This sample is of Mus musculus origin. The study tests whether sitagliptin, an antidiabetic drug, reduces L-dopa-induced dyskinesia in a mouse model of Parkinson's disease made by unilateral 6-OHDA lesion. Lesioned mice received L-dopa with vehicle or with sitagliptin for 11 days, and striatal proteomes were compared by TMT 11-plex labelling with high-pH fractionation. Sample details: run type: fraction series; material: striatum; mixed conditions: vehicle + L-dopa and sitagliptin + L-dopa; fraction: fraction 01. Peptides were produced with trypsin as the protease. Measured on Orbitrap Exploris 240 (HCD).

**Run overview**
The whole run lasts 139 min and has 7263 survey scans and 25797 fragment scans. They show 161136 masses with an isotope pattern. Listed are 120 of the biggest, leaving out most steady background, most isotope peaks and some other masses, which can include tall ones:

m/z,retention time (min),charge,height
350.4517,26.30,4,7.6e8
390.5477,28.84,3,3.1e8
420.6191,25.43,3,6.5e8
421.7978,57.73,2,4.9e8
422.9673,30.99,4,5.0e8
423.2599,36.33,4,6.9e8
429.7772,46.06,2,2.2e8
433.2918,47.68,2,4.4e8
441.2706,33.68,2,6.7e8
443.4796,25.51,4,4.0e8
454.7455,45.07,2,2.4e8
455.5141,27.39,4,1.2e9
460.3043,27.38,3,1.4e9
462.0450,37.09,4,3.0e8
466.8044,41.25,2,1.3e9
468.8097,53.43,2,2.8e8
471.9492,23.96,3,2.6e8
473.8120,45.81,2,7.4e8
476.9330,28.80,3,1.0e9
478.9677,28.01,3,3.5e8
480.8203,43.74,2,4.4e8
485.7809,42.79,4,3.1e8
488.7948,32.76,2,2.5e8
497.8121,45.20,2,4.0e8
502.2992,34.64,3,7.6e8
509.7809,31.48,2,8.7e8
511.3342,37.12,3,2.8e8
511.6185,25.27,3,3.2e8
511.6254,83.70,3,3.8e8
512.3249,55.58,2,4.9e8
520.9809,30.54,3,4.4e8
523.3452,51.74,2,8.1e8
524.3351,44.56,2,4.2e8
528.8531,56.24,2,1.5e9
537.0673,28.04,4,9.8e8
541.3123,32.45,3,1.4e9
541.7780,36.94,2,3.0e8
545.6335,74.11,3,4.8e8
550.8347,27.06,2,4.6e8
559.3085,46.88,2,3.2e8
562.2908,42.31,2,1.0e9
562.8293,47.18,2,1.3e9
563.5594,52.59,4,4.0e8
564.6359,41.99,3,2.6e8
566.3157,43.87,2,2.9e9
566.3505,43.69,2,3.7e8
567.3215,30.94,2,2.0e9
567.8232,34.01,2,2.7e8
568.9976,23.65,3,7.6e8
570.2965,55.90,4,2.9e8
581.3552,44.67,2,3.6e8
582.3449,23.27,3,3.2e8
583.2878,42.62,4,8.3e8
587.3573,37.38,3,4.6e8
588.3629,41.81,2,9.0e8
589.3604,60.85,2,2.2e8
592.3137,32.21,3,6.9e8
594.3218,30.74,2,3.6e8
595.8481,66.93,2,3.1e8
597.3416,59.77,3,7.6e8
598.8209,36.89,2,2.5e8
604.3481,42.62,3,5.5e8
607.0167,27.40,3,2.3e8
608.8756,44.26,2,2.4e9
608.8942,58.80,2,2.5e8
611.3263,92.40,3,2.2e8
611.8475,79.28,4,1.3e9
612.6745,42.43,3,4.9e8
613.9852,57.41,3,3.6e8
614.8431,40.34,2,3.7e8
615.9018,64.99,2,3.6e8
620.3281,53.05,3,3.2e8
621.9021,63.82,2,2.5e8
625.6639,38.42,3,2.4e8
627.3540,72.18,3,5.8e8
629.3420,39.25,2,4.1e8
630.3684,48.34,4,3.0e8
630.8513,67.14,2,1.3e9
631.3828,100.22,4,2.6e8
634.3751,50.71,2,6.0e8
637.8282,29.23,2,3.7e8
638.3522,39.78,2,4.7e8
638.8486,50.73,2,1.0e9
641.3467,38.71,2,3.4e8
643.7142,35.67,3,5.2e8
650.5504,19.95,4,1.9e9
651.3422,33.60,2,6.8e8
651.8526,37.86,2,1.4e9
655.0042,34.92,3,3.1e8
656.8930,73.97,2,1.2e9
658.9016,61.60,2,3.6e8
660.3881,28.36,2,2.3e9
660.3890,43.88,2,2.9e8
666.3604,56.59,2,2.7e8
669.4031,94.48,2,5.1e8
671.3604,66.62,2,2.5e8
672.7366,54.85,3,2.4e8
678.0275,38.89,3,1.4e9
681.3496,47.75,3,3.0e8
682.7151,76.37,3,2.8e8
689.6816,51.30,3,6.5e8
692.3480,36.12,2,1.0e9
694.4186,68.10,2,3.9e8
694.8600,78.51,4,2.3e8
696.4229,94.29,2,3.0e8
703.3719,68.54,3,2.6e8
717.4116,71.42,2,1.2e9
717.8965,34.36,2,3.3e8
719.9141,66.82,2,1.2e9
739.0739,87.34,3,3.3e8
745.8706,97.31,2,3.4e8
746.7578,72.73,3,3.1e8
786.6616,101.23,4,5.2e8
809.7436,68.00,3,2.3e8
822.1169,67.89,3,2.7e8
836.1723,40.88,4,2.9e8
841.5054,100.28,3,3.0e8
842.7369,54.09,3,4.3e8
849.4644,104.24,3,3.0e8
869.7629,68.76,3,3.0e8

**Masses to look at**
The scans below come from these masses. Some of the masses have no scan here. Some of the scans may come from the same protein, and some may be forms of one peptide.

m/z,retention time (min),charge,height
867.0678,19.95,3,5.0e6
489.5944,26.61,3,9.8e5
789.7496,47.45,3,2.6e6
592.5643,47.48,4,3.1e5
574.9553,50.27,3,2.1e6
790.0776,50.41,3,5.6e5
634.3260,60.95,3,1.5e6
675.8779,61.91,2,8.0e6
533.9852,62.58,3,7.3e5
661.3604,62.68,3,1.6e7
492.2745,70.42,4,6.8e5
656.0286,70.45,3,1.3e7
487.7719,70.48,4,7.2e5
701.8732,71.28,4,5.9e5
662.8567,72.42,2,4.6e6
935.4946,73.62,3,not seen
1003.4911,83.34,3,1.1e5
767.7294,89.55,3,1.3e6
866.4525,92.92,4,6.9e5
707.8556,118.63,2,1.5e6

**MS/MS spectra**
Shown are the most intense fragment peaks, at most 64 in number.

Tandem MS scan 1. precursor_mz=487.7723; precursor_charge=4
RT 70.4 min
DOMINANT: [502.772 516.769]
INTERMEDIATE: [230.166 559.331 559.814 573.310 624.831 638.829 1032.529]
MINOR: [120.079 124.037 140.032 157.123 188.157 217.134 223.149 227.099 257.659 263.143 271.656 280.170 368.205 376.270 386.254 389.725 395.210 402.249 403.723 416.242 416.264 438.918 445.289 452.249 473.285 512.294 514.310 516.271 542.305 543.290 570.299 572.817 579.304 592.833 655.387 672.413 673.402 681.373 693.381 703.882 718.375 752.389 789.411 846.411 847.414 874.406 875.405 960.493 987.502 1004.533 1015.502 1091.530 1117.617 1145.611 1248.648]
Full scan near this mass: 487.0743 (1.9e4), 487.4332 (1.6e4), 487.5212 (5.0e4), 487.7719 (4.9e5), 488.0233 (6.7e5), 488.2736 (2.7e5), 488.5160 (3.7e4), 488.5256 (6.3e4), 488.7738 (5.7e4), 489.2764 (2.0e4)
Fragment ions: b6++ (516.77), y3 (559.33), b7++ (573.31), cleaved tag (230.17), b6 (1032.53), b8++ (638.83), b4-NH3 (789.41), b4++ (403.72), y4 (672.41), y1 (376.27), b3++ (368.21), b6-NH3 (1015.50), b7 (1145.61), y3-NH3 (542.31), a6 (1004.53), internal PE (227.10), b3-NH3 (718.38), y2 (445.29), y2++ (223.15), b2 (579.30), b5++ (452.25), b1 (416.24), y3++ (280.17), a7 (1117.62), y3-NH3++ (271.66), b10++ (752.39), b4-NH3++ (395.21), y4-NH3 (655.39)
Putative peptide: (tmt)-WYRAPEIMLNS(-h2o)K(tmt)
Certainty: high, 90%

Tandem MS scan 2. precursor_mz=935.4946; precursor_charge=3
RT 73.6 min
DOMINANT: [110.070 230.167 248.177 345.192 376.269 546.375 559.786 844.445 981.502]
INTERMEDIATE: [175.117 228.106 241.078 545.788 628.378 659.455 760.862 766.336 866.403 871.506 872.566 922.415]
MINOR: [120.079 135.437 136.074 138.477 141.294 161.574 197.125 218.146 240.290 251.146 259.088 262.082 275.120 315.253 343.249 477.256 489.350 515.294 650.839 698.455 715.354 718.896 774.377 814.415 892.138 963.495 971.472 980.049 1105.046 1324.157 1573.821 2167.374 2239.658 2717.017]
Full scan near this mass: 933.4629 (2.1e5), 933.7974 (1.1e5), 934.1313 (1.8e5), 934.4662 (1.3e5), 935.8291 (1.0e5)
Fragment ions: H immonium (110.07), cleaved tag (230.17), b6 (844.45), y3 (546.38), b1 (345.19), b7 (981.50), y1 (376.27), b8++ (559.79), y4 (659.46), y6 (872.57), b11++ (760.86), b4 (628.38), y12 (1573.82), internal HH (275.12), b7-H2O (963.50), internal HI (251.15), b3 (515.29), y2 (489.35)
Putative peptide: (tmt)-N(deam)GLLTDHHIC(cam)EINGQNVIGLK(tmt)
Certainty: very high, 99%

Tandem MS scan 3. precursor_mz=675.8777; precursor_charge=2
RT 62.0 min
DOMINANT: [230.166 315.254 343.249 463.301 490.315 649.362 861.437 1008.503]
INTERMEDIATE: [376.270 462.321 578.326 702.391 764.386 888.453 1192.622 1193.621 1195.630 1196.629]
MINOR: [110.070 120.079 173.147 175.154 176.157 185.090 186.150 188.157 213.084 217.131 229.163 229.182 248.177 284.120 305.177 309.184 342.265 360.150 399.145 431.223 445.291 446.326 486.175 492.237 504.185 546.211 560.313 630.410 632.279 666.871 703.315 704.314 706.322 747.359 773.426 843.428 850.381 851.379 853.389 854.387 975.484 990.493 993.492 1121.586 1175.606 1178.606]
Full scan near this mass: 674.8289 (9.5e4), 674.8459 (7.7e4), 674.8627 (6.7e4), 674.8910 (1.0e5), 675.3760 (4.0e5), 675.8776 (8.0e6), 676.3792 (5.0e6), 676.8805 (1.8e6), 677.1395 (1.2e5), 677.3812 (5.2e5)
Fragment ions: cleaved tag (230.17), y6 (861.44), b1 (343.25), y2 (463.30), b2 (490.32), y4 (649.36), a1 (315.25), y7 (1008.50), b4 (702.39), a2 (462.32), b6 (888.45), y5 (764.39), y3 (578.33), y1 (376.27), internal PN(deam)AD (399.15), internal PN(deam) (213.08), F immonium (120.08), y6++ (431.22), y6-H2O (843.43), b5 (773.43), y5-NH3 (747.36), internal PN(deam)A (284.12), y7-H2O (990.49), internal FPN(deam) (360.15), b7 (975.48), parent-H2O++ (666.87), internal PN(deam)-CO (185.09), y2-H2O (445.29), y3-H2O (560.31), internal PN(deam)ADS (486.18)
Putative peptide: (tmt)-LFPN(deam)ADSK(tmt)
Certainty: very high, 99%

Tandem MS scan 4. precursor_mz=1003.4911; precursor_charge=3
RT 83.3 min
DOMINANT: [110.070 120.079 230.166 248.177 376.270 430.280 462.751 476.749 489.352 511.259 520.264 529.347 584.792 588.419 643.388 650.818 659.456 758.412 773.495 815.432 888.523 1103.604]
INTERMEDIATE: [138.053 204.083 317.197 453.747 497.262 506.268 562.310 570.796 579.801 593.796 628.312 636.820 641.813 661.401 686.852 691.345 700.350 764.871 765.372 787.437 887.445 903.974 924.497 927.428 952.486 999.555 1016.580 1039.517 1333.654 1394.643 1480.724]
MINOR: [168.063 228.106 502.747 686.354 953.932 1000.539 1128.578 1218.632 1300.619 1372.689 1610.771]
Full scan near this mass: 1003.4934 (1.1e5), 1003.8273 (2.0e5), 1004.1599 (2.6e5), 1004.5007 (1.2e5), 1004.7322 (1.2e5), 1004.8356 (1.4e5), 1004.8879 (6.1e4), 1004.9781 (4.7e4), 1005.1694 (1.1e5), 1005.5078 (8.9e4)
Fragment ions: no assignments
Putative peptide: unassigned

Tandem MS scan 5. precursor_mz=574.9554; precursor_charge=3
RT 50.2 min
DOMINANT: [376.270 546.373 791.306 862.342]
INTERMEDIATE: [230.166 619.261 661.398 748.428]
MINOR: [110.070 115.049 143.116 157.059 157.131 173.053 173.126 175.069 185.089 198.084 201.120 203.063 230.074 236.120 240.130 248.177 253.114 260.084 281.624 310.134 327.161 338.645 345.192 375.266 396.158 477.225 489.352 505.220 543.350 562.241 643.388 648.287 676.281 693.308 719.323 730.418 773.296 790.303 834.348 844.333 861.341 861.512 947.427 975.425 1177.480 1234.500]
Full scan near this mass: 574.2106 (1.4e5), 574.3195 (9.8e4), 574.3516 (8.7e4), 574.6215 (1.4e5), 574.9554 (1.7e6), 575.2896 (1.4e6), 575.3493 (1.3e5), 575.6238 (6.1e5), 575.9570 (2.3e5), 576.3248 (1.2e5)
Fragment ions: b6 (791.31), b7 (862.34), y1 (376.27), y3 (546.37), y5 (748.43), y4 (661.40), cleaved tag (230.17), b4 (619.26), b5 (676.28), y2 (489.35), b3 (562.24), a7 (834.35), b2 (505.22), y5-H2O (730.42), b8 (975.43), internal SN(deam) (203.06), b1 (345.19), internal SN(deam)G (260.08), a8 (947.43), b11 (1234.50), internal SN(deam)-CO (175.07), internal GGD (230.07), internal LS (201.12), b10 (1177.48), internal GD (173.05), b7-H2O (844.33), y6 (861.51), a2 (477.23), y4-H2O (643.39), internal GG (115.05), b6-H2O (773.30), a5 (648.29), internal LS-CO (173.13)
Putative peptide: (tmt)-DC(cam)GGGDALSN(deam)GIK(tmt)
Certainty: very high, 99%

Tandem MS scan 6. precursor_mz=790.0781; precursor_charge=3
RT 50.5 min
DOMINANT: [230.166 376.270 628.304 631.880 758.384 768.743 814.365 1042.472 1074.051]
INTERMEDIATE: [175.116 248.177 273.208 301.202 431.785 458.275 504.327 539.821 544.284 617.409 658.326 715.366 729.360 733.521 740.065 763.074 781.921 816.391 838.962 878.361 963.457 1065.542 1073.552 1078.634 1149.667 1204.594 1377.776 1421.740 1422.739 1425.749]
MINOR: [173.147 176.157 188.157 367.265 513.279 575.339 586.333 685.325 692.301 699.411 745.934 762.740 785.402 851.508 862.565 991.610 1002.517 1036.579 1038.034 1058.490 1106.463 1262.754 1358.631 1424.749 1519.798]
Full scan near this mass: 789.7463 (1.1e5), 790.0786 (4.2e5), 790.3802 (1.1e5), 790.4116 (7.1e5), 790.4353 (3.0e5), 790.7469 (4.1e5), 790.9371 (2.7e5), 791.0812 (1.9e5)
Fragment ions: parent-CH4SO+++ (768.74), cleaved tag (230.17), b8-CH4SO (1042.47), y7++ (631.88), b4-CH4SO (628.30), y1 (376.27), b6-CH4SO (814.37), y5 (1078.63), b1 (301.20), a1 (273.21), y11++ (838.96), y6 (1149.67), b6 (878.36), y5++ (539.82), y3++ (431.79), y8 (1377.78), y2 (733.52), y3 (862.57), y2++ (367.27), b8 (1106.46), y6++ (575.34), y7 (1262.75), y4 (991.61), y9++ (745.93), b3-CH4SO (513.28), b4 (692.30), b5-CH4SO (685.33)
Putative peptide: (tmt)-AM(ox)EN(deam)GEIDLASEEK(tmt)K(tmt)
Certainty: very high, 98%

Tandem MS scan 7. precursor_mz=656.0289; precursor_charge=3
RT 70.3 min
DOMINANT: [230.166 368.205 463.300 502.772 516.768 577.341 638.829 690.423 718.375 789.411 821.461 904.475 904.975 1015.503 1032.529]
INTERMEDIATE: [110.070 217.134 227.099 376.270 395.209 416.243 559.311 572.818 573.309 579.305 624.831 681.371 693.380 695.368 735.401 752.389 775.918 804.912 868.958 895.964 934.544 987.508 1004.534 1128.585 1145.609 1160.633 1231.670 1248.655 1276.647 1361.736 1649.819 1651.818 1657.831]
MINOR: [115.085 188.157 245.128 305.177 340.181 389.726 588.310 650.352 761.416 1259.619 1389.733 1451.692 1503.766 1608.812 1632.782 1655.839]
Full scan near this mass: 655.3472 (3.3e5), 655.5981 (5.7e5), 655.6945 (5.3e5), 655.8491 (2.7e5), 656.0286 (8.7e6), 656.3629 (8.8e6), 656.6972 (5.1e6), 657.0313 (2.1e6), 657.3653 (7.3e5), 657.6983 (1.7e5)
Relative to scan 1, the neutral mass is about 18.00 Da heavier. The peaks in common include that scan's b3++, b6, b6++, b7, b7++, b8++, b10++ and y1. Shifted by that mass: that scan's y2 to 463.30, y3 to 577.34, y4 to 690.42.
Fragment ions: y3 (577.34), b6++ (516.77), cleaved tag (230.17), b4-NH3 (789.41), y4 (690.42), b6-NH3 (1015.50), y2 (463.30), y5 (821.46), b8++ (638.83), b6 (1032.53), b3-NH3 (718.38), b3++ (368.21), y1 (376.27), b7++ (573.31), y8 (1160.63), a8 (1248.66), internal PE (227.10), b7-NH3 (1128.59), a9 (1361.74), b7 (1145.61), y6 (934.54), b8 (1276.65), b1 (416.24), b10++ (752.39), b2 (579.31), a6 (1004.53), b4-NH3++ (395.21), y11++ (775.92), b9++ (695.37), internal IM-CO (217.13), y9 (1231.67), b3 (735.40), parent-NH3+++ (650.35), b8-NH3 (1259.62), internal PEI (340.18), b9 (1389.73), internal IM (245.13), b10 (1503.77)
Putative peptide: (tmt)-WYRAPEIMLNSK(tmt)
Certainty: very high, 99%

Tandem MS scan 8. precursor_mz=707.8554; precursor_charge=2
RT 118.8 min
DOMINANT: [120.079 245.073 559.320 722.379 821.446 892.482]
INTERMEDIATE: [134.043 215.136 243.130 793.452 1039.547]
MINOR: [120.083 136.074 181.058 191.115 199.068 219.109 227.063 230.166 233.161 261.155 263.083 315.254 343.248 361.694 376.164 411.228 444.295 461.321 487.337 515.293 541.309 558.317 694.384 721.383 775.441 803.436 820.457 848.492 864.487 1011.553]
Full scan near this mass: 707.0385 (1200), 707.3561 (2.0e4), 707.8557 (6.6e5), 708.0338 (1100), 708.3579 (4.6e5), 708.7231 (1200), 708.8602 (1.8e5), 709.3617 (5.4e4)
Fragment ions: b4 (722.38), b6 (892.48), F immonium (120.08), b5 (821.45), b3 (559.32), y2-H2O (245.07), b7 (1039.55), y1 (134.04), a5 (793.45), internal LE (243.13), internal LE-CO (215.14), a4 (694.38), internal FL-CO (233.16), a7 (1011.55), Y immonium (136.07), b1 (343.25), a6 (864.49), cleaved tag (230.17), b2 (444.30), internal AF-CO (191.12), internal AF (219.11), a1 (315.25), y2 (263.08), internal FL (261.16), b5-H2O (803.44), b3-H2O (541.31), y3 (376.16)
Putative peptide: (tmt)-LTDYVAFLEN(deam)
Certainty: high, 90%

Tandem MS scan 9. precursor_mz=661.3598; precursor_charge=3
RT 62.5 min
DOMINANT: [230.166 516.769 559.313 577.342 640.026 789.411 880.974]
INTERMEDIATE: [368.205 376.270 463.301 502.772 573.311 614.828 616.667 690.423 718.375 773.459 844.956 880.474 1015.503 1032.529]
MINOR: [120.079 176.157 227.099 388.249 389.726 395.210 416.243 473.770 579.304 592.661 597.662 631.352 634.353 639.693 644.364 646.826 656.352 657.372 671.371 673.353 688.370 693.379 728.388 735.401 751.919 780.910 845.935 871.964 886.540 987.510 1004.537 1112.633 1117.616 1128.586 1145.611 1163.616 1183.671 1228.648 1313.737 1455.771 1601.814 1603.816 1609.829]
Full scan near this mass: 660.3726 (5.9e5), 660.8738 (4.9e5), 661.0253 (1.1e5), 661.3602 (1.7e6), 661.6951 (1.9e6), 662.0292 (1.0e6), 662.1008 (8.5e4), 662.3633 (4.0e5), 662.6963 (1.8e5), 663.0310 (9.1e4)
Compared with scan 7, the neutral mass is about 15.99 Da heavier. Shared peaks include that scan's b6, b6++, b7, b7++, y1, y2, y3 and y4. Moved by the same mass, divided by the ion's charge: scan 7's b8++ to 646.83.
Fragment ions: parent-CH4SO+++ (640.03), cleaved tag (230.17), y3 (577.34), b4-NH3 (789.41), b6++ (516.77), b6-NH3 (1015.50), y5-CH4SO (773.46), y4 (690.42), y2 (463.30), y1 (376.27), b3-NH3 (718.38), b6 (1032.53), b3++ (368.21), b7++ (573.31), y6-CH4SO (886.54), y8-CH4SO (1112.63), b4-NH3++ (395.21), b1 (416.24), b2 (579.30), b8-CH4SO (1228.65), b7-NH3 (1128.59), b7 (1145.61), y10-H2O++ (693.38), y9-CH4SO (1183.67), b8++ (646.83), a6 (1004.54), b3 (735.40), b10-CH4SO (1455.77), a7 (1117.62), a1 (388.25)
Putative peptide: (tmt)-WYRAPEIM(ox)LNSK(tmt)
Certainty: very high, 99%

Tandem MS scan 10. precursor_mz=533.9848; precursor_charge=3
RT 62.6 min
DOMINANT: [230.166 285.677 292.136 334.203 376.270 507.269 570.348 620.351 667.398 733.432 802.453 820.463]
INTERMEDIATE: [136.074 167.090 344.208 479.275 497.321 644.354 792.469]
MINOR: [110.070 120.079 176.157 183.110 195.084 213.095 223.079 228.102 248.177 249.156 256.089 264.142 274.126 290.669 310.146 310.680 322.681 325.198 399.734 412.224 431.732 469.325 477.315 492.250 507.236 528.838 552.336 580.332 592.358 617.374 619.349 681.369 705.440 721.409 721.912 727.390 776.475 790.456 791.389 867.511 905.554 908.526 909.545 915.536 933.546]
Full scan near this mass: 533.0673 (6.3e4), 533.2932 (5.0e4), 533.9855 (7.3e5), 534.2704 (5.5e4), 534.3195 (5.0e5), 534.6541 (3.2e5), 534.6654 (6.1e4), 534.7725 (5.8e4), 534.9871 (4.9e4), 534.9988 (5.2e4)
Fragment ions: b3 (620.35), y3 (667.40), y2++ (285.68), b2 (507.27), b4 (733.43), y2 (570.35), b5 (820.46), y1 (376.27), y3++ (334.20), b5-H2O (802.45), internal PH(cam) (292.14), cleaved tag (230.17), b1 (344.21), Y immonium (136.07), a5 (792.47), a2 (479.28), a3 (592.36), b6-H2O (915.54), internal PH(cam)-CO (264.14), a6 (905.55), a4 (705.44), b6 (933.55), y5 (867.51), y2-H2O (552.34), H immonium (110.07), internal SLPH(cam) (492.25)
Putative peptide: (tmt)-NYLLSLPH(cam)K(tmt)
Certainty: high, 90%

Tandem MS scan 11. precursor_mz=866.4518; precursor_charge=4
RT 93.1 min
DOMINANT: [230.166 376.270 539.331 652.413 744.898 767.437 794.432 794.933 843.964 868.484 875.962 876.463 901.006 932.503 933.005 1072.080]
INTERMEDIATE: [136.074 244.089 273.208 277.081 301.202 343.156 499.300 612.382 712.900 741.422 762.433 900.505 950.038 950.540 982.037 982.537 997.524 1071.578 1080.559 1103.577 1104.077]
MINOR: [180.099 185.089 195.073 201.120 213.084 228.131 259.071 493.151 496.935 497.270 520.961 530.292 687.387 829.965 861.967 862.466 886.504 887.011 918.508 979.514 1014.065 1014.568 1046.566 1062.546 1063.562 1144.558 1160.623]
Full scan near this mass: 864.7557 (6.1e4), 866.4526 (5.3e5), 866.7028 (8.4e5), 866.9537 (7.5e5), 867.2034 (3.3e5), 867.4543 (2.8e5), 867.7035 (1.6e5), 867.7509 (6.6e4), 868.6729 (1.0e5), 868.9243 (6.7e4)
Fragment ions: y2 (539.33), b11++ isotope (876.46), y1 (376.27), b11++ (875.96), b12++ isotope (933.01), y3 (652.41), y4 (767.44), b10++ isotope (794.93), cleaved tag (230.17), b12++ (932.50), b9++ (744.90), b10++ (794.43), y5 (868.48), b15++ isotope (1104.08), b1 (301.20), b4 (612.38), y6 (997.52), b13++ isotope (982.54), Y immonium (136.07), b15++ (1103.58), b5 (741.42), internal QD (244.09), b13++ (982.04), y7-CH4SO (1080.56), b3 (499.30), a1 (273.21), internal VQD (343.16), internal M(ox)E (277.08), y6-H2O (979.51), internal M(ox)E-H2O (259.07), internal M(ox)ETD (493.15), b8++ (687.39), internal VQ (228.13), y7 (1144.56)
Putative peptide: (tmt)-APTIEQM(ox)K(tmt)DVYIVQDLM(ox)ETDLYK(tmt)
Certainty: very high, 99%

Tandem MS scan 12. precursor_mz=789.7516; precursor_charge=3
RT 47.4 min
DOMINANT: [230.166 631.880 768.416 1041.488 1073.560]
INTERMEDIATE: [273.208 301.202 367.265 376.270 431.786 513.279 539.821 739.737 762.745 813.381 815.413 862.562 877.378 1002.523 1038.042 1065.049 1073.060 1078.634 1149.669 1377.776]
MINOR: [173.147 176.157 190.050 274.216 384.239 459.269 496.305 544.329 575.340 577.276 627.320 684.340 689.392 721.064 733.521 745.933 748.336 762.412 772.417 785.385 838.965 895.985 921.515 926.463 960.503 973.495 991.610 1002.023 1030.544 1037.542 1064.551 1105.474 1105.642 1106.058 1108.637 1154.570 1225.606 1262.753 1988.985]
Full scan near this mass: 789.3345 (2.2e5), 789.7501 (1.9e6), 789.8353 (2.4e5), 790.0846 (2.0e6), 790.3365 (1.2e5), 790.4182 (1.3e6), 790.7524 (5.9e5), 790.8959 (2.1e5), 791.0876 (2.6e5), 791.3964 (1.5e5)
Compared with scan 6, this peptide measures about 0.98 Da lighter. Recurring here: scan 6's y5++, y6, y6++, y7, y7++, y8, y9++ and y11++. Moved by the same mass: scan 6's b6 to 877.38.
Fragment ions: parent-CH4SO+++ (768.42), cleaved tag (230.17), b8-CH4SO (1041.49), y7++ (631.88), b6-CH4SO (813.38), y5 (1078.63), y6 (1149.67), y1 (376.27), b1 (301.20), a1 (273.21), b6 (877.38), y5++ (539.82), y8 (1377.78), y3++ (431.79), y3 (862.56), b3-CH4SO (513.28), y2++ (367.27), y8++ (689.39), y2 (733.52), y9++ (745.93), b4-CH4SO (627.32), b5-CH4SO (684.34), y6++ (575.34), b2-CH4SO (384.24), y7 (1262.75), y12++ (895.99), y4 (991.61), b7-CH4SO (926.46), b9-CH4SO (1154.57), b10-CH4SO (1225.61), y11++ (838.97), y13++ (960.50), b3 (577.28), b5 (748.34), y4++ (496.31)
Putative peptide: (tmt)-AM(ox)ENGEIDLASEEK(tmt)K(tmt)
Certainty: very high, 99%

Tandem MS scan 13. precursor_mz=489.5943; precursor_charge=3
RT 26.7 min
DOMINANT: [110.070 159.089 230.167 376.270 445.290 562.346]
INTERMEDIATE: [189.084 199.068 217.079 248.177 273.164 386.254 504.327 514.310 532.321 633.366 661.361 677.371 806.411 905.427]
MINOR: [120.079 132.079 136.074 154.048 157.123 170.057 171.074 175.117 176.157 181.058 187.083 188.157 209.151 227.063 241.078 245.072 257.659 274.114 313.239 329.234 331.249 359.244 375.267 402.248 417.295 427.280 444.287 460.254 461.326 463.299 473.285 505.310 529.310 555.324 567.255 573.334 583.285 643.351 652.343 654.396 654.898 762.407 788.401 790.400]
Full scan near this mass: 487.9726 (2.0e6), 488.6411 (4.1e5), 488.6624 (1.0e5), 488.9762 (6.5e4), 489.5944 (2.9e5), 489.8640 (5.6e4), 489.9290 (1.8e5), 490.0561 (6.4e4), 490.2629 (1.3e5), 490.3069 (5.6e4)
Fragment ions: y1 (376.27), cleaved tag (230.17), b2 (445.29), y2 (562.35), W immonium (159.09), y3 (677.37), b3 (532.32), y4 (806.41), b4 (661.36), internal SE (217.08), b3-H2O (514.31), internal SE-CO (189.08), a4 (633.37), y2-NH3++ (273.16), b6 (905.43), internal SE-H2O (199.07), a3 (504.33), y4-H2O (788.40), b5 (790.40), b2-H2O (427.28), y1-NH3 (359.24), internal ED-H2O (227.06), a2 (417.30), b3-H2O++ (257.66), a5 (762.41), b4-H2O (643.35), internal ED (245.07)
Putative peptide: SK(tmt)SEEDWK(tmt)
Certainty: very high, 99%

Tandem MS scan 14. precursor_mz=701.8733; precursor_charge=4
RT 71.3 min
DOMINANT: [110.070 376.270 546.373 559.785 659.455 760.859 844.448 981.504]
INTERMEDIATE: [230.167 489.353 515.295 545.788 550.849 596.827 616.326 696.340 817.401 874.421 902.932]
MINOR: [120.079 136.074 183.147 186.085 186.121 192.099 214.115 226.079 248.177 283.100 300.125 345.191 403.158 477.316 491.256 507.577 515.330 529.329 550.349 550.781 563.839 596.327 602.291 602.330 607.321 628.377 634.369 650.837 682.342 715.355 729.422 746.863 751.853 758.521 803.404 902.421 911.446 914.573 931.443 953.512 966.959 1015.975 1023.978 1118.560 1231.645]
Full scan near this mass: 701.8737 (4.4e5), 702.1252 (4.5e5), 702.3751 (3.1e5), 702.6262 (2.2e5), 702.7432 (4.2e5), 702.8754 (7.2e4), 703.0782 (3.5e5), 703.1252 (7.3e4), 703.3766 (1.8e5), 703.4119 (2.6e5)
The same neutral mass as scan 2, at another charge, but 2 min earlier. Recurring here: that scan's b6, b7, b8++, b11++, y1, y2, y3 and y4.
Fragment ions: y3 (546.37), y4 (659.46), b11++ (760.86), b6 (844.45), H immonium (110.07), y1 (376.27), b8++ (559.79), b7 (981.50), b9++ (616.33), cleaved tag (230.17), y2 (489.35), b10++ (696.34), b12++ (817.40), b3 (515.30), b13++ (874.42), b14++ (902.93), b4 (628.38), b8 (1118.56), b11+++ (507.58), b14+++ (602.29), b7++ (491.26), b16++ (1023.98), internal NV-CO (186.12), y5 (758.52), b1 (345.19), a7 (953.51), b15++ (966.96), y8++ (529.33), internal NV (214.12), internal GQ (186.09), b9 (1231.65), y10-NH3++ (634.37), b8-H2O++ (550.78), b5 (729.42), b9-H2O++ (607.32), internal IC(cam)E (403.16), b11-H2O++ (751.85), internal NGQ (300.13)
Putative peptide: (tmt)-N(deam)GLLTDHHIC(cam)EINGQNVIGLK(tmt)
Certainty: very high, 99%

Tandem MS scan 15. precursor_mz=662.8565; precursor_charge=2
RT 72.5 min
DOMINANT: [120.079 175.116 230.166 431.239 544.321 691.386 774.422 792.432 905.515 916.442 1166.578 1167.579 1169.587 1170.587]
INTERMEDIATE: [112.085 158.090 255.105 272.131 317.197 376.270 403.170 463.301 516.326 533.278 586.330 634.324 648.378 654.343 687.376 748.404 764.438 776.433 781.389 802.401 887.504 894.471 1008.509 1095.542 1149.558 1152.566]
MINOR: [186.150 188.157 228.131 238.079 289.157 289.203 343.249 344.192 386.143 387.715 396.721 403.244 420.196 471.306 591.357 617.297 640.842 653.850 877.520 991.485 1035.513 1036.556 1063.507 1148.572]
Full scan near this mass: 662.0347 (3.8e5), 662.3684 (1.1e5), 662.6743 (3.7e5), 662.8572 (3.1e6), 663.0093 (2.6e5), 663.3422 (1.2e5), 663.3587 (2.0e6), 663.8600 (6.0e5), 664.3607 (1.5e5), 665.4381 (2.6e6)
Fragment ions: F immonium (120.08), b5 (792.43), b3 (544.32), y1 (175.12), cleaved tag (230.17), b4 (691.39), b2 (431.24), b5-H2O (774.42), b6 (905.52), a3 (516.33), y6 (781.39), y2-NH3 (272.13), y8 (1008.51), b1 (317.20), y5 (634.32), y7 (894.47), R-NH3 immonium (112.09), b6-H2O (887.50), y1-NH3 (158.09), a5 (764.44), y3-NH3 (403.17), parent-NH3++ (654.34), y4 (533.28), a6 (877.52), y3 (420.20), parent-H2O++ (653.85), a2 (403.24), a1 (289.20), y2 (289.16), b7 (1036.56), y8-NH3 (991.49), internal NI (228.13), y5-NH3 (617.30)
Putative peptide: (tmt)-SNIFTLMNR
Certainty: very high, 99%

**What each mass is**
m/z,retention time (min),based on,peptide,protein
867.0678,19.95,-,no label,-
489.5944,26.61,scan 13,SK(tmt)SEEDWK(tmt),Osbpl1a
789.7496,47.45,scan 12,(tmt)-AM(ox)ENGEIDLASEEK(tmt)K(tmt),Osbpl1a
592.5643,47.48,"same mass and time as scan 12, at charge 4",(tmt)-AM(ox)ENGEIDLASEEK(tmt)K(tmt),Osbpl1a
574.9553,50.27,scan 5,(tmt)-DC(cam)GGGDALSN(deam)GIK(tmt),Osbpl1a
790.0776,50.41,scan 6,(tmt)-AM(ox)EN(deam)GEIDLASEEK(tmt)K(tmt),Osbpl1a
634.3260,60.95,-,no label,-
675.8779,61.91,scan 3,(tmt)-LFPN(deam)ADSK(tmt),Mapk1
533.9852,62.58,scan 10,(tmt)-NYLLSLPH(cam)K(tmt),Mapk1
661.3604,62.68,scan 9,(tmt)-WYRAPEIM(ox)LNSK(tmt),Mapk1 (or a close relative)
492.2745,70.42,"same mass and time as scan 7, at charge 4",(tmt)-WYRAPEIMLNSK(tmt),Mapk1 (or a close relative)
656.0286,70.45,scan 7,(tmt)-WYRAPEIMLNSK(tmt),Mapk1 (or a close relative)
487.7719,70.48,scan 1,(tmt)-WYRAPEIMLNS(-h2o)K(tmt),Mapk1 (or a close relative)
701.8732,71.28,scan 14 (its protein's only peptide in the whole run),(tmt)-N(deam)GLLTDHHIC(cam)EINGQNVIGLK(tmt),Sdcbp (rests on one peptide)
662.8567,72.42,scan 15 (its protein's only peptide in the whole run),(tmt)-SNIFTLMNR,Agap3 (rests on one peptide)
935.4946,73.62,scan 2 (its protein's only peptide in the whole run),(tmt)-N(deam)GLLTDHHIC(cam)EINGQNVIGLK(tmt),Sdcbp (rests on one peptide)
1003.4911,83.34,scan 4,no label,-
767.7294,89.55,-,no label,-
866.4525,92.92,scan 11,(tmt)-APTIEQM(ox)K(tmt)DVYIVQDLM(ox)ETDLYK(tmt),Mapk1
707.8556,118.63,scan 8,(tmt)-LTDYVAFLEN(deam),Cops8

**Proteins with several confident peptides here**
- Scans 1, 3, 7, 9, 10 and 11: 4 peptides of Mitogen-activated protein kinase 1 (Mapk1, P63085). These scans cover residues 90-112, 190-201, 260-268 and 276-283 of its 358 residues. 1 of the peptides could also come from a close relative.
- Scans 5, 6, 12 and 13: 3 peptides of Oxysterol-binding protein-related protein 1 (Osbpl1a, Q91XL9). These scans cover residues 519-531, 880-894 and 908-915 of its 950 residues.